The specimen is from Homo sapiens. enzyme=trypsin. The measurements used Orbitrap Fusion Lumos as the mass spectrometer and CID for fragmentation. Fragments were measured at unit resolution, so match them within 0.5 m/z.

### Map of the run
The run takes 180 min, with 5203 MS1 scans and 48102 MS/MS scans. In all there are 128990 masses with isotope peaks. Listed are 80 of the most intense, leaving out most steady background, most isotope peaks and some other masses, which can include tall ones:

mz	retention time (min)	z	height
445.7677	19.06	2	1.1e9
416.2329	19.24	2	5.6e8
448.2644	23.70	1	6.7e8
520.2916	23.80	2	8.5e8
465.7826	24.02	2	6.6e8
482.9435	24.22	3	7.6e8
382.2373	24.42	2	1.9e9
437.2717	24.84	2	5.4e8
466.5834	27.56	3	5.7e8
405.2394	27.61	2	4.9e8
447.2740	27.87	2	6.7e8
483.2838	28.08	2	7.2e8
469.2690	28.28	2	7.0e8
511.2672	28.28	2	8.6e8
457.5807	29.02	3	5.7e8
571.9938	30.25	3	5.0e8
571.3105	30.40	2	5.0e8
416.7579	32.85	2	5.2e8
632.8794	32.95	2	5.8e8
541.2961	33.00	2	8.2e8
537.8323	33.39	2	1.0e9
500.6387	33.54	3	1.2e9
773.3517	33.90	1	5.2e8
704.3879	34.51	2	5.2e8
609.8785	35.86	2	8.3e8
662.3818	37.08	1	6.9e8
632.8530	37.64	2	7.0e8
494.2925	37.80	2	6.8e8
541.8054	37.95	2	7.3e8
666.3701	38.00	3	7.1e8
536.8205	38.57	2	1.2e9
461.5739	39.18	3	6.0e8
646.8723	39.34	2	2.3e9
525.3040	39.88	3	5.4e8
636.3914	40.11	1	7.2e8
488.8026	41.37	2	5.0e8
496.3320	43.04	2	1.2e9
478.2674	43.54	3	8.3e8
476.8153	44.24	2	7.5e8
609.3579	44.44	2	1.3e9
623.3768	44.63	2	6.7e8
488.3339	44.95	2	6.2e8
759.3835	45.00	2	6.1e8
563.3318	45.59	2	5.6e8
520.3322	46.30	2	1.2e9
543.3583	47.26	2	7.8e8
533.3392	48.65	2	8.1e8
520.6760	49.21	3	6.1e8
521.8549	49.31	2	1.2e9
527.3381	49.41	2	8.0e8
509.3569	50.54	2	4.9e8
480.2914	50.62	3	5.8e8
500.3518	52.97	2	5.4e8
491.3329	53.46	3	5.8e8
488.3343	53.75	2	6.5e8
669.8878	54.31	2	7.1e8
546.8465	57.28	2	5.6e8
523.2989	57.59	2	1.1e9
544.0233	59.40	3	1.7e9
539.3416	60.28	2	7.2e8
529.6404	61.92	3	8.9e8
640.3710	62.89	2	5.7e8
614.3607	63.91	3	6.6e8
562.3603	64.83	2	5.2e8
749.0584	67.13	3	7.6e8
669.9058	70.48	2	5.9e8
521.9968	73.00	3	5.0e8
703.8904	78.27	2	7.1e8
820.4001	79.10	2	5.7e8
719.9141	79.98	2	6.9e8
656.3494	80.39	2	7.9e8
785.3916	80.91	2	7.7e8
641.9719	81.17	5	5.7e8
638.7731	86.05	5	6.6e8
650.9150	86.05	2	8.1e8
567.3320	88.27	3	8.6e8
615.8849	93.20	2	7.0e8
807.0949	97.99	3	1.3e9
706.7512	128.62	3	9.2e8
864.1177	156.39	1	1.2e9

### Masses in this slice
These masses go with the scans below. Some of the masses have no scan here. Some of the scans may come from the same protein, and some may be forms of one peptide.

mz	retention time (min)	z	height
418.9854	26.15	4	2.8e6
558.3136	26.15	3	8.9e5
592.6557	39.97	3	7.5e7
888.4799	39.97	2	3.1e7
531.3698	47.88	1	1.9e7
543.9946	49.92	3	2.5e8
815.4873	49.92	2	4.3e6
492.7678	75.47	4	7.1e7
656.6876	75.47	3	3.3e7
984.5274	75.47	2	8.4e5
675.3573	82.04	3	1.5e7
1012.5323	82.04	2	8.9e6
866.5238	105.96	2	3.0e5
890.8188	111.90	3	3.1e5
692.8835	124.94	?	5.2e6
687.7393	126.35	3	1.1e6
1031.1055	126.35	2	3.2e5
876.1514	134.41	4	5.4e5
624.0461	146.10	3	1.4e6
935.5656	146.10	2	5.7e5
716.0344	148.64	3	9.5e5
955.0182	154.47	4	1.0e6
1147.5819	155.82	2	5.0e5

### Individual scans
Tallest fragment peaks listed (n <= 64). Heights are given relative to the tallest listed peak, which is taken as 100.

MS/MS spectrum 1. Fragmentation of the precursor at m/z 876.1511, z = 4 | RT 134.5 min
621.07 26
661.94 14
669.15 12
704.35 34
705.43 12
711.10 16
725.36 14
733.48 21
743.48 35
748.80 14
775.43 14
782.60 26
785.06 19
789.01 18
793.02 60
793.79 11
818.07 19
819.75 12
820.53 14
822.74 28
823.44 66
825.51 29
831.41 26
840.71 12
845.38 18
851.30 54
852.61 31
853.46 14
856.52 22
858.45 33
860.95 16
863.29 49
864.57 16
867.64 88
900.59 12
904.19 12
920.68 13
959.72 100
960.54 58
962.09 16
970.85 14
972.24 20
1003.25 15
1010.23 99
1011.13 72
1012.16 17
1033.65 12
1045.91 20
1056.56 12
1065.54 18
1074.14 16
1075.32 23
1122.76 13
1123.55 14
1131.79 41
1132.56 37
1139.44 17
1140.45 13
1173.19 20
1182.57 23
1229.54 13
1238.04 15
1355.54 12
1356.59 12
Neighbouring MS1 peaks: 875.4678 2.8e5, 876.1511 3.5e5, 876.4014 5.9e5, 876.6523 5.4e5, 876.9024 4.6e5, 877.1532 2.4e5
Hits:
- (+229.16)-TMELFC(+57.02)QTDQTC(+57.02)IC(+57.02)YLC(+57.02)MFQEHK(+229.16) [good]
Peak assignments:
mz,ion
704.35,b4
705.43,b4 isotope
793.02,b11++
851.30,b5
959.72,y12++
1010.23,y13++
1074.14,y14++
1131.79,y15++
1139.44,b7
1140.45,b7 isotope
1355.54,b9
1356.59,b9 isotope

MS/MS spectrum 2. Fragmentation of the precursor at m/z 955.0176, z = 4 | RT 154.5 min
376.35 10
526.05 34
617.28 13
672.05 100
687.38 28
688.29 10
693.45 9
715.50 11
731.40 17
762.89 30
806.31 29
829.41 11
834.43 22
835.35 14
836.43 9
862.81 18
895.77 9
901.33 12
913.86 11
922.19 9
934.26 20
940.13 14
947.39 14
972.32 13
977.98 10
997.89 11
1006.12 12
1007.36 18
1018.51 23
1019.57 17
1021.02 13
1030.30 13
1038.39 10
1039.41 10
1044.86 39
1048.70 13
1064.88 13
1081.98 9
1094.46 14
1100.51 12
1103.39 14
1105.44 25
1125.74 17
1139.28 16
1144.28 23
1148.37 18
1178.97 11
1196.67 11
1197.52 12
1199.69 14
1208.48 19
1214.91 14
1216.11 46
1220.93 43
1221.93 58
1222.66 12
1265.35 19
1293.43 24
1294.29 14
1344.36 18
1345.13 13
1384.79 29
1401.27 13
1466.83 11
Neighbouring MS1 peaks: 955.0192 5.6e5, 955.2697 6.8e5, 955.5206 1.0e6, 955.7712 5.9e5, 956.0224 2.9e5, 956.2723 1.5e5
Hits:
- (+229.16)-NVEDFLALTGIESADK(+229.16)LLYTDRYPEEK(+229.16) [firm]
Peak assignments:
mz,ion
376.35,y1
526.05,y6++
687.38,b4
688.29,b4 isotope
715.50,y9++
731.40,y4
834.43,b5
835.35,b5 isotope
862.81,y18+++
947.39,b6
1007.36,y12++
1018.51,b7
1019.57,b7 isotope
1064.88,y13++
1081.98,b16++
1100.51,y14++
1208.48,y16++
1293.43,y18++

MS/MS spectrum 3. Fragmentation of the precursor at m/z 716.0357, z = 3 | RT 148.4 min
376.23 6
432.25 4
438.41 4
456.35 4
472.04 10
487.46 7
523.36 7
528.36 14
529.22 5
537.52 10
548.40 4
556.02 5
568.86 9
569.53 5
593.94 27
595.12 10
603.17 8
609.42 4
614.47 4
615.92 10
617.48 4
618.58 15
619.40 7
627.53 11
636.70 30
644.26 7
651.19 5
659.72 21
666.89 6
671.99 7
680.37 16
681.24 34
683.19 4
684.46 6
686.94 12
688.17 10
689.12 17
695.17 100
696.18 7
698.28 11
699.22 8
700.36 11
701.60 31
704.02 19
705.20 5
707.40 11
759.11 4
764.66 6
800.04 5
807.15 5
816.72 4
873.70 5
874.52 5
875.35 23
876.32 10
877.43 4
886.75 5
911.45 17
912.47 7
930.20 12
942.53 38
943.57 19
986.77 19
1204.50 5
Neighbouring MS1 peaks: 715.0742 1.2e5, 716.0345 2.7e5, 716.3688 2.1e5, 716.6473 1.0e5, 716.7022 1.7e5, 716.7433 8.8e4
Hits:
- (+229.16)-SDPDAC(+57.02)PTMPLLAM(+15.99)LLR [firm]
Peak assignments:
mz,ion
432.25,b2
472.04,y8++
528.36,b8-H2O++ or y9-H2O++
537.52,y9++ or b8++
548.40,y4
593.94,b9-H2O++
603.17,b9++
627.53,y11-H2O++
636.70,y11++
644.26,b4
800.04,b13++
875.35,b6
876.32,b6 isotope
930.20,b15++
942.53,y8
943.57,y8 isotope
986.77,b16++
1204.50,b9

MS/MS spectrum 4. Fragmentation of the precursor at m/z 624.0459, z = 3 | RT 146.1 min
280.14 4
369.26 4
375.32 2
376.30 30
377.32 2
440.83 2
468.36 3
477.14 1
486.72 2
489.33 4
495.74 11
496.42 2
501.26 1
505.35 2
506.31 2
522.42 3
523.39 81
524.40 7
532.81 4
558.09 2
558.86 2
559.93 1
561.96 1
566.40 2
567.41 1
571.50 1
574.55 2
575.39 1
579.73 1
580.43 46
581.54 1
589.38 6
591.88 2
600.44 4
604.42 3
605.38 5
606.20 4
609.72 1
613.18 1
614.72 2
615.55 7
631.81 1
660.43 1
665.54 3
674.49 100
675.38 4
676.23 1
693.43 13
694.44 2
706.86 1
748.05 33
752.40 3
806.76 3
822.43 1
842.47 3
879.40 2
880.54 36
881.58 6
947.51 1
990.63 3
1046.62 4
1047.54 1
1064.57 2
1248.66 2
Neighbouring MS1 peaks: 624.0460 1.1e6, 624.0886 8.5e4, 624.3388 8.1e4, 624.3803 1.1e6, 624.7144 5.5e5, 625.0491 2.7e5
Hits:
- (+229.16)-LYVFQPSLAVFK(+229.16) [firm]
Peak assignments:
mz,ion
376.30,y1
377.32,y1 isotope
495.74,y7++
505.35,y2-H2O
523.39,y2
524.40,y2 isotope
532.81,b7++
580.43,b8-H2O++
589.38,b8++
604.42,y3-H2O
665.54,b10-H2O++
674.49,b10++
693.43,y4
694.44,y4 isotope
748.05,b11++
752.40,b4
880.54,b5
881.58,b5 isotope
990.63,y7
1046.62,b7-H2O
1047.54,b7-H2O isotope
1064.57,b7

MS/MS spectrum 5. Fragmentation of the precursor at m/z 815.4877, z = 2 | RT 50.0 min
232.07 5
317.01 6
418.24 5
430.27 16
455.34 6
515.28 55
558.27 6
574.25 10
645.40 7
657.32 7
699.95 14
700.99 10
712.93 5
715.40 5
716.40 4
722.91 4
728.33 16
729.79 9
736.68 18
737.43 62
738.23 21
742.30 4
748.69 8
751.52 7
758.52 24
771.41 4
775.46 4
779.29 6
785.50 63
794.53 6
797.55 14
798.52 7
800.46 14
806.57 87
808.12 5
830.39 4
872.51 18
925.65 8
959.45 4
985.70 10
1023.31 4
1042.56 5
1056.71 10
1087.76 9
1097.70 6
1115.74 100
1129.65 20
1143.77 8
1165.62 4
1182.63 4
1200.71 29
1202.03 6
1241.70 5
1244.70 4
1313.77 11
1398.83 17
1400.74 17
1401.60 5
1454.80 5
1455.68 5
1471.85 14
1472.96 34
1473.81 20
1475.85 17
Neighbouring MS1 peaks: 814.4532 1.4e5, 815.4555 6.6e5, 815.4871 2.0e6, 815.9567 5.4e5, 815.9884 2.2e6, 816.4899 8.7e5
Hits:
- (+229.16)-SLGSALK(+229.16)PGEGR [firm]
Peak assignments:
mz,ion
232.07,y2
418.24,y4
430.27,b2
515.28,y5
574.25,b4
645.40,b5
657.32,y11++
699.95,b10++
758.52,b6
806.57,parent-H2O++
872.51,y6
985.70,y7
1056.71,y8
1087.76,a7
1097.70,b7-H2O
1115.74,b7
1143.77,y9
1182.63,y10-H2O
1200.71,y10
1313.77,y11
1398.83,b10

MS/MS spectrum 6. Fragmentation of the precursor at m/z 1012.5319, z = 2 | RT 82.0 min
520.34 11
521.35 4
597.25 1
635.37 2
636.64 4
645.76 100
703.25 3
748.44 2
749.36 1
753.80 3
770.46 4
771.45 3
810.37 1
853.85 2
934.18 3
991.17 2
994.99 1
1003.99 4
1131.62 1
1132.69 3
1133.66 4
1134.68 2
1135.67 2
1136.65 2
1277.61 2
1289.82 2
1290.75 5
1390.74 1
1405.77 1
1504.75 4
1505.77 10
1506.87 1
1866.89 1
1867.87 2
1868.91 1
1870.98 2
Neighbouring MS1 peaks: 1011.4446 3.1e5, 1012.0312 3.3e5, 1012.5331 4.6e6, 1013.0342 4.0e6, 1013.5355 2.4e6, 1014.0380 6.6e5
Hits:
- (+42.01)-M(+15.99)ESLTDPSK(+229.16)LDSGK(+229.16) [firm]
Peak assignments:
mz,ion
520.34,y3
521.35,y3 isotope
635.37,y4
636.64,y8-H2O++
645.76,y8++
703.25,y9++
748.44,y5
749.36,y5 isotope
1289.82,y8
1504.75,b11
1505.77,y10
1506.87,y10 isotope

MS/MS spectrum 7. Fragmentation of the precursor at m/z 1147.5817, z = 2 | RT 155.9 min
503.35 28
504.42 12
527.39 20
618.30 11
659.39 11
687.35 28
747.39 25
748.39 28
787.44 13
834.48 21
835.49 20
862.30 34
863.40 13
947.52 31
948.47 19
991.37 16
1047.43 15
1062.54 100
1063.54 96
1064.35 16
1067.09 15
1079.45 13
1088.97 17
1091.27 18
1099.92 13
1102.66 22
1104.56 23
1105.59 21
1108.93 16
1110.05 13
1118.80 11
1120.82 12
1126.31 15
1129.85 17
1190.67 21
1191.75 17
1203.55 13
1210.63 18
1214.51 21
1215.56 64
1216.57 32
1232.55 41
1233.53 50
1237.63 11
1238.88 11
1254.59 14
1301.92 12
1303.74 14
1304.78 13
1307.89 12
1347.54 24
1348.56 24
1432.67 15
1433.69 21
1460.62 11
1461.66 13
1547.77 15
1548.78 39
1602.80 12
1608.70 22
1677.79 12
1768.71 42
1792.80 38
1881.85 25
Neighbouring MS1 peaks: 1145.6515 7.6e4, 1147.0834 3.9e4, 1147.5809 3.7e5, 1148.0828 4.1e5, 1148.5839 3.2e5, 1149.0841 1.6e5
Hits:
- (+229.16)-ALLC(+57.02)FLDQLEDEDVQTR [firm]
Peak assignments:
mz,ion
503.35,y4
504.42,y4 isotope
527.39,b3
618.30,y5
659.39,a4
687.35,b4
747.39,y6
834.48,b5
862.30,y7
863.40,y7 isotope
947.52,b6
948.47,b6 isotope
991.37,y8
1062.54,b7
1104.56,y9
1190.67,b8
1191.75,b8 isotope
1214.51,y10-H2O
1215.56,y10-NH3
1216.57,y10-NH3 isotope
1232.55,y10
1303.74,b9
1304.78,b9 isotope
1347.54,y11
1348.56,y11 isotope
1432.67,b10
1460.62,y12
1547.77,b11

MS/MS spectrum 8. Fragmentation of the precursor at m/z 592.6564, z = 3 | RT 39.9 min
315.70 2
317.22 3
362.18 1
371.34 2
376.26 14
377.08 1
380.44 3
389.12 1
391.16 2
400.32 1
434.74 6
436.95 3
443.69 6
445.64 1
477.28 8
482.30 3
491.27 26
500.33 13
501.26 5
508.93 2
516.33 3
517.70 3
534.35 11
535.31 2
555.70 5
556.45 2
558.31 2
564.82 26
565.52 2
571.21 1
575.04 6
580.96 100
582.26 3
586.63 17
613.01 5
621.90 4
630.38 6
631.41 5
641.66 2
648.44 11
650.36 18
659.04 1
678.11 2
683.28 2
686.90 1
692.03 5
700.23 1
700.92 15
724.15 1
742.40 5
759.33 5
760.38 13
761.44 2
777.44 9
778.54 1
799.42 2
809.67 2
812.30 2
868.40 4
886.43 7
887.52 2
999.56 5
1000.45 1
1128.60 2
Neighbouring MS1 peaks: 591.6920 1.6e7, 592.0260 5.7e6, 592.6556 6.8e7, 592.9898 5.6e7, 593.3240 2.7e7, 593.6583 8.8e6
Hits:
- (+229.16)-SPSGPSGSLENGTK(+229.16) [firm]
Peak assignments:
mz,ion
317.22,b1
376.26,y1
377.08,y1 isotope
434.74,b8-H2O++
443.69,b8++
477.28,y2
491.27,b9-H2O++
500.33,b9++
516.33,y3-H2O
517.70,y8++
534.35,y3
535.31,y3 isotope
558.31,b4
564.82,b10++
586.63,parent-H2O+++
621.90,b11++
630.38,y4-H2O
648.44,y4
650.36,b12++
700.92,b13++
742.40,b6
759.33,y5-H2O
760.38,y5-NH3
761.44,y5-NH3 isotope
777.44,y5
778.54,y5 isotope
799.42,b7
868.40,b8-H2O
886.43,b8
887.52,b8 isotope
999.56,b9
1000.45,b9 isotope
1128.60,b10

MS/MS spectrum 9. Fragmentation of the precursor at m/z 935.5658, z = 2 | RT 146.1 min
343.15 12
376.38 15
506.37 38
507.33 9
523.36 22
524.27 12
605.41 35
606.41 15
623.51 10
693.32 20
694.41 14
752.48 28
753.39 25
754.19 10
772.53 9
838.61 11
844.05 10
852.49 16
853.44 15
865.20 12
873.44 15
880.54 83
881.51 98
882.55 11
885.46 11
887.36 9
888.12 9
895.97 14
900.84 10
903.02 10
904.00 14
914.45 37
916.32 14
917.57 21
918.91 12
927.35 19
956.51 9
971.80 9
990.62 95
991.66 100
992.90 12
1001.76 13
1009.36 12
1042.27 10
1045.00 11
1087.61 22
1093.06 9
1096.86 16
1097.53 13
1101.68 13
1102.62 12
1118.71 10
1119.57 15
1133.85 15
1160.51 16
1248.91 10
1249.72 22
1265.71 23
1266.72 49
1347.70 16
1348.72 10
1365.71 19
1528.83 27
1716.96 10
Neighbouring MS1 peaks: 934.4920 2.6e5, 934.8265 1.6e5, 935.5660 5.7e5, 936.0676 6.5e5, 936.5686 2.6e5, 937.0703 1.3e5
Same neutral mass as scan 4, in a different charge state and at about the same time. The peaks in common include that scan's b4, b5, y1, y2 and y7.
Hits:
- (+229.16)-LYVFQPSLAVFK(+229.16) [firm]
Peak assignments:
mz,ion
343.15,b1
376.38,y1
506.37,b2
507.33,b2 isotope
523.36,y2
605.41,b3
606.41,b3 isotope
752.48,b4
852.49,a5
880.54,b5
990.62,y7
1101.68,y8-NH3
1118.71,y8
1265.71,y9

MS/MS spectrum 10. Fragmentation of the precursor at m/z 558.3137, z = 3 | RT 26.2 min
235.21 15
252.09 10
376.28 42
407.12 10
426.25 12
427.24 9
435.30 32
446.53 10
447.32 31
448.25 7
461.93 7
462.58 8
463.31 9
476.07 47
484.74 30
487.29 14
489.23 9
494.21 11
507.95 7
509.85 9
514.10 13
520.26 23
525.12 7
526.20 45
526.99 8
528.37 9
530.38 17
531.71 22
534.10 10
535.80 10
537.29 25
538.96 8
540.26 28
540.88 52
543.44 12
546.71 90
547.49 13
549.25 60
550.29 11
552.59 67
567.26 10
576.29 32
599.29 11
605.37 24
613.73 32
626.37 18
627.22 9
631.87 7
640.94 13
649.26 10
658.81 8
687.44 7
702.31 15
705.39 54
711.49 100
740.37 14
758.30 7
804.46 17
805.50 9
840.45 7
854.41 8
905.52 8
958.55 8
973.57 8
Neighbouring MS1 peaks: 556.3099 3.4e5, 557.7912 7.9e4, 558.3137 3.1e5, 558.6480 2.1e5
Hits:
- (+229.16)-NHSTVTVEEAK(+229.16) [firm]
Peak assignments:
mz,ion
376.28,y1
426.25,b6-H2O++
435.30,b6++
447.32,y2
448.25,y2 isotope
463.31,b2-H2O
484.74,b7++
540.26,a3 or b8-H2O++
549.25,b8++
552.59,parent-H2O+++
576.29,y3
613.73,b9++
649.26,b10++
687.44,y4-H2O
705.39,y4
804.46,y5
805.50,y5 isotope
905.52,y6

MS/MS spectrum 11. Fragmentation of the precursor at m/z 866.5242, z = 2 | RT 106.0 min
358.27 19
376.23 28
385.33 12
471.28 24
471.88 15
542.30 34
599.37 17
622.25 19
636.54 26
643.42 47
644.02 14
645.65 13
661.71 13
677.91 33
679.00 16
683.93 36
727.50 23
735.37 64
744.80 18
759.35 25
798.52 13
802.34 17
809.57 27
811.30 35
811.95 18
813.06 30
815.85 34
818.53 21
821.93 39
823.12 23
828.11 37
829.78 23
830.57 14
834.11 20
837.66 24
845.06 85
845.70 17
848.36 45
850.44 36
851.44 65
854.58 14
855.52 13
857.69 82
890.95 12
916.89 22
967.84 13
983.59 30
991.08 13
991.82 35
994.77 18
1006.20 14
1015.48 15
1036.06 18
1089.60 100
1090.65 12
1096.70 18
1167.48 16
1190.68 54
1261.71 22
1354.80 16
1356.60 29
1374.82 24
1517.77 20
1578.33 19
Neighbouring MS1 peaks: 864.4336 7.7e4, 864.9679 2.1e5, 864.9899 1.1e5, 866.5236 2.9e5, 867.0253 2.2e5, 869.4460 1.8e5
Hits:
- (+229.16)-QLATPNEIFLK(+229.16) [firm]
Peak assignments:
mz,ion
358.27,b1 or y1-H2O
376.23,y1
471.28,b2
542.30,b3
636.54,y3
643.42,b4
854.58,b6
857.69,parent-H2O++
983.59,b7
1089.60,y7
1090.65,y7 isotope
1096.70,b8
1190.68,y8
1261.71,y9
1356.60,b10
1374.82,y10

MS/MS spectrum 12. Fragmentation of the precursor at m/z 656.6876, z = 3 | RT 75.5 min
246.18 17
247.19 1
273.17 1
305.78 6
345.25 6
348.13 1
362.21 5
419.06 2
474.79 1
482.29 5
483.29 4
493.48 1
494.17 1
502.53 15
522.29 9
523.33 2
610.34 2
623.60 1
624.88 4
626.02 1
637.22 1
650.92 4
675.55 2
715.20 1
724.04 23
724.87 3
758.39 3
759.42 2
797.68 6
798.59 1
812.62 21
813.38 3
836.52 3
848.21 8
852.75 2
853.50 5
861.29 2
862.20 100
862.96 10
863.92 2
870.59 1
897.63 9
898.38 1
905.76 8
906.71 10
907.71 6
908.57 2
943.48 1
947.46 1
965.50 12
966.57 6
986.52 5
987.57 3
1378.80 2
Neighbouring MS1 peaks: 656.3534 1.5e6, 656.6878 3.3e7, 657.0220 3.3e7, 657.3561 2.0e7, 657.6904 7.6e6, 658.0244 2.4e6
Hits:
- (+229.16)-DHQLLEPIRDFEAR [firm]
Peak assignments:
mz,ion
246.18,y2
305.78,b3++
345.25,b1
362.21,b4++
482.29,b2
502.53,y8++
522.29,y4
523.33,y4 isotope
610.34,b3
650.92,parent-H2O+++
724.04,b10++
797.68,b11++
812.62,y13++
836.52,b5
862.20,b12++
897.63,b13++
965.50,b6
966.57,b6 isotope
986.52,y8-NH3
987.57,y8-NH3 isotope

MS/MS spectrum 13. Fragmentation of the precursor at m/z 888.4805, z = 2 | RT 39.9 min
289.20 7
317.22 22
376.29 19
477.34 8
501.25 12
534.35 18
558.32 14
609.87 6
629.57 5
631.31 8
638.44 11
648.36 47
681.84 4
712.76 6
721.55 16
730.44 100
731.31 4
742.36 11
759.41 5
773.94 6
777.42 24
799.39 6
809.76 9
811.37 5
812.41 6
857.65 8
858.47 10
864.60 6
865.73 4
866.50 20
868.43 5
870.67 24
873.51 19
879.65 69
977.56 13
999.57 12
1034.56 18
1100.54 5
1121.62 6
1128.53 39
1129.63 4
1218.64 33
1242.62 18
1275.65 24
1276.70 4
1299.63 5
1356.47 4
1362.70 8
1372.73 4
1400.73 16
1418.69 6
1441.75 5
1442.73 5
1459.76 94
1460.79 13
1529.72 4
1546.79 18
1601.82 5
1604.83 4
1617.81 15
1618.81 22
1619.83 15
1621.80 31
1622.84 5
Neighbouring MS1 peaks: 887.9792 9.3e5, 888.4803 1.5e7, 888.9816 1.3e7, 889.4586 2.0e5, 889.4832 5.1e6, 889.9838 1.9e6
Same neutral mass as scan 8, at another charge and at about the same time. Recurring here: scan 8's b7, b9, b10, y1, y2, y3, y4 and y5.
Hits:
- (+229.16)-SPSGPSGSLENGTK(+229.16) [firm]
Peak assignments:
mz,ion
289.20,a1
317.22,b1
376.29,y1
477.34,y2
501.25,b3
534.35,y3
558.32,b4
609.87,y10++
631.31,y4-NH3
638.44,y11++
648.36,y4
681.84,y12++
721.55,y13-H2O++
730.44,y13++
742.36,b6
759.41,y5-H2O
777.42,y5
799.39,b7
858.47,a8
868.43,b8-H2O
873.51,y6-NH3
879.65,parent-H2O++
977.56,y7
999.57,b9
1034.56,y8
1100.54,a10
1121.62,y9
1128.53,b10
1129.63,b10 isotope
1218.64,y10
1242.62,b11
1275.65,y11
1276.70,y11 isotope
1299.63,b12
1362.70,y12
1372.73,a13
1400.73,b13
1441.75,y13-H2O
1442.73,y13-NH3
1459.76,y13
1460.79,y13 isotope

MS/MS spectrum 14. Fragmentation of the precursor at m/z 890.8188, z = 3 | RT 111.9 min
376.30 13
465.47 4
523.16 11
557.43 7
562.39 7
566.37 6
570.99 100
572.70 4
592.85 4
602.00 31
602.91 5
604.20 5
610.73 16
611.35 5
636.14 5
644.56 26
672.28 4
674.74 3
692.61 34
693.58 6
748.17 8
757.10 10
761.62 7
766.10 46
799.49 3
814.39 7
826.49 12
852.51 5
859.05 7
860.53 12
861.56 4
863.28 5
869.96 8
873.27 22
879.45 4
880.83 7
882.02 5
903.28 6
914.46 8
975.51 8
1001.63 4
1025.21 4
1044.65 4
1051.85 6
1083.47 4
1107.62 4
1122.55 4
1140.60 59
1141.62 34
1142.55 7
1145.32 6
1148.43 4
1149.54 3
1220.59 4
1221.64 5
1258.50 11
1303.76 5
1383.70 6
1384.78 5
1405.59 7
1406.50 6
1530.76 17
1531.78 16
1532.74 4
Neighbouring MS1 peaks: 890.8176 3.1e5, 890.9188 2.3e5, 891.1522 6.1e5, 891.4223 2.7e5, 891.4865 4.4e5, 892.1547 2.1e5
Hits:
- (+229.16)-SLDITTSTTAYFPPGATLNNK(+229.16) [good]
Peak assignments:
mz,ion
376.30,y1
570.99,y9++
602.00,b10-H2O++
610.73,b10++
644.56,y10++
692.61,b11++
757.10,b12-H2O++
761.62,y12++
766.10,b12++
814.39,b13++
860.53,b6
861.56,b6 isotope
1122.55,y9-H2O
1140.60,y9
1141.62,y9 isotope
1220.59,b10
1383.70,b11
1384.78,b11 isotope
1530.76,b12
1531.78,b12 isotope

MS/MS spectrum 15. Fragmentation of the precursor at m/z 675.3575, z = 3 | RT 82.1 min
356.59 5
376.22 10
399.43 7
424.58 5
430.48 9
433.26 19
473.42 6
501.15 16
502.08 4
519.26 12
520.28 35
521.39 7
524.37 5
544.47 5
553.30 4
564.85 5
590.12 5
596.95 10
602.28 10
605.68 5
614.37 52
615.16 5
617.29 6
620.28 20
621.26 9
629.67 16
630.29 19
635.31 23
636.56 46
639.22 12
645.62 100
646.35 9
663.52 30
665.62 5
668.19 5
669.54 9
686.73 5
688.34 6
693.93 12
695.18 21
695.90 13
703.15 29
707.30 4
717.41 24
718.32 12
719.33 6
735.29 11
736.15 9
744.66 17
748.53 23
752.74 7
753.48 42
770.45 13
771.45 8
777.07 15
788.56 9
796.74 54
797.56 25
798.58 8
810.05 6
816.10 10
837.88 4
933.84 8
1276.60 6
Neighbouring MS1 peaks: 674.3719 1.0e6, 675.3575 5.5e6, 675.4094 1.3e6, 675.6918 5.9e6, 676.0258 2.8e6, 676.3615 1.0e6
Same neutral mass as scan 6, in a different charge state and at about the same time. Shared peaks include scan 6's y3, y4, y5, y8++ and y9++.
Hits:
- (+42.01)-M(+15.99)ESLTDPSK(+229.16)LDSGK(+229.16) [firm]
Peak assignments:
mz,ion
376.22,y1
433.26,y2
501.15,b4-H2O
502.08,b4-H2O isotope
519.26,b4
520.28,y3
521.39,y3 isotope
553.30,y6++
596.95,y7++
602.28,b5-H2O
617.29,y4-H2O
620.28,b5
621.26,b5 isotope
630.29,b9-NH3++ or b9-H2O++
635.31,y4
636.56,y8-H2O++
639.22,b9++
645.62,y8++
669.54,parent-H2O+++
693.93,y9-H2O++
703.15,y9++
707.30,a6
735.29,b6
748.53,y5
753.48,y10++
796.74,b12++
810.05,y11++
816.10,b13-H2O++
1276.60,b9

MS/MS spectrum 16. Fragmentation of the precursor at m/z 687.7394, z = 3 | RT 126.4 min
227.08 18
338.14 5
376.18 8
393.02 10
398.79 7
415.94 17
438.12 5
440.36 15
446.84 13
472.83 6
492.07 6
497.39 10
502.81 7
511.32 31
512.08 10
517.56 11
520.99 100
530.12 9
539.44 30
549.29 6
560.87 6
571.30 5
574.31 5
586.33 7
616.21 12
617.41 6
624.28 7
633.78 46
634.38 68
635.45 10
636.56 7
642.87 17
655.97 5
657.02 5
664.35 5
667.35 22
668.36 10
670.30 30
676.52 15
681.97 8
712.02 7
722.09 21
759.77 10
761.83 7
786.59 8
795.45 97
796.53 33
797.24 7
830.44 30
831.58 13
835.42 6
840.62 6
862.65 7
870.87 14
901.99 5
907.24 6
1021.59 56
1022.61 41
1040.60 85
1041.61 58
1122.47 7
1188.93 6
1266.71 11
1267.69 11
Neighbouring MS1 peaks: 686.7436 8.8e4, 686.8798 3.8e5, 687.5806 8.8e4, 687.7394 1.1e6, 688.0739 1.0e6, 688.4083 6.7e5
Hits:
- (+229.16)-PLVQQPEPLPIQVAFR [firm]
Peak assignments:
mz,ion
376.18,y3-NH3
415.94,y7++
440.36,b2
446.84,b6++
511.32,a3
520.99,y9++
539.44,b3
616.21,b9++
633.78,y11++
655.97,b10-H2O++
667.35,b4
668.36,b4 isotope
761.83,y13++
795.45,b5
796.53,b5 isotope
830.44,y7
831.58,y7 isotope
870.87,b14++
1021.59,b7
1022.61,b7 isotope
1040.60,y9
1041.61,y9 isotope
1266.71,y11
1267.69,y11 isotope

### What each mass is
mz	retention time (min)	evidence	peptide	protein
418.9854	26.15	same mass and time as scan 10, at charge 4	(+229.16)-NHSTVTVEEAK(+229.16)	TRIM29
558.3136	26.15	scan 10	(+229.16)-NHSTVTVEEAK(+229.16)	TRIM29
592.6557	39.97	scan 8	(+229.16)-SPSGPSGSLENGTK(+229.16)	TRIM29
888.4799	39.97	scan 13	(+229.16)-SPSGPSGSLENGTK(+229.16)	TRIM29
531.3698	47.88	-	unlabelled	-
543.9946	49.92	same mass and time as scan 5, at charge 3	(+229.16)-SLGSALK(+229.16)PGEGR	TRIM29
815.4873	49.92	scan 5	(+229.16)-SLGSALK(+229.16)PGEGR	TRIM29
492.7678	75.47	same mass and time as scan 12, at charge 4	(+229.16)-DHQLLEPIRDFEAR	TRIM29
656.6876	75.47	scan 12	(+229.16)-DHQLLEPIRDFEAR	TRIM29
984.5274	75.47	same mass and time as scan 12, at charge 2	(+229.16)-DHQLLEPIRDFEAR	TRIM29
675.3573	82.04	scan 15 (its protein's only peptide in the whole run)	(+42.01)-M(+15.99)ESLTDPSK(+229.16)LDSGK(+229.16)	HSP90AA4P (rests on one peptide)
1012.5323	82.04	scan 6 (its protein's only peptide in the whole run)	(+42.01)-M(+15.99)ESLTDPSK(+229.16)LDSGK(+229.16)	HSP90AA4P (rests on one peptide)
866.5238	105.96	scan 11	(+229.16)-QLATPNEIFLK(+229.16)	UFSP2
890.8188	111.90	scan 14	(+229.16)-SLDITTSTTAYFPPGATLNNK(+229.16)	DNAJC10
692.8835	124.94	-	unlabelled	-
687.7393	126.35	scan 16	(+229.16)-PLVQQPEPLPIQVAFR	RIPOR1
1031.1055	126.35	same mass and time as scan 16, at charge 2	(+229.16)-PLVQQPEPLPIQVAFR	RIPOR1
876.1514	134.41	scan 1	(+229.16)-TMELFC(+57.02)QTDQTC(+57.02)IC(+57.02)YLC(+57.02)MFQEHK(+229.16)	TRIM29
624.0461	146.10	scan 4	(+229.16)-LYVFQPSLAVFK(+229.16)	DNAJC10
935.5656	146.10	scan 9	(+229.16)-LYVFQPSLAVFK(+229.16)	DNAJC10
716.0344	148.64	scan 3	(+229.16)-SDPDAC(+57.02)PTMPLLAM(+15.99)LLR	GEMIN4
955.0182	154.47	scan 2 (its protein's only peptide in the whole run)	(+229.16)-NVEDFLALTGIESADK(+229.16)LLYTDRYPEEK(+229.16)	TTF1 (rests on one peptide)
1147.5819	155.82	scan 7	(+229.16)-ALLC(+57.02)FLDQLEDEDVQTR	RIPOR1

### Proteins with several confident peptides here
- Scans 1, 5, 8, 10, 12 and 13: 5 peptides of Tripartite motif-containing protein 29 (TRIM29, Q14134). These scans cover residues 21-34, 55-66, 210-223 and 231-264 of its 588 residues.
- Scans 4, 9 and 14: 2 peptides of DnaJ homolog subfamily C member 10 (DNAJC10, Q8IXB1). These scans cover residues 303-323 and 413-424 of its 793 residues.
- Scans 7 and 16: 2 peptides of Rho family-interacting cell polarization regulator 1 (RIPOR1, Q6ZS17). These scans cover residues 406-421 and 1134-1150 of its 1223 residues.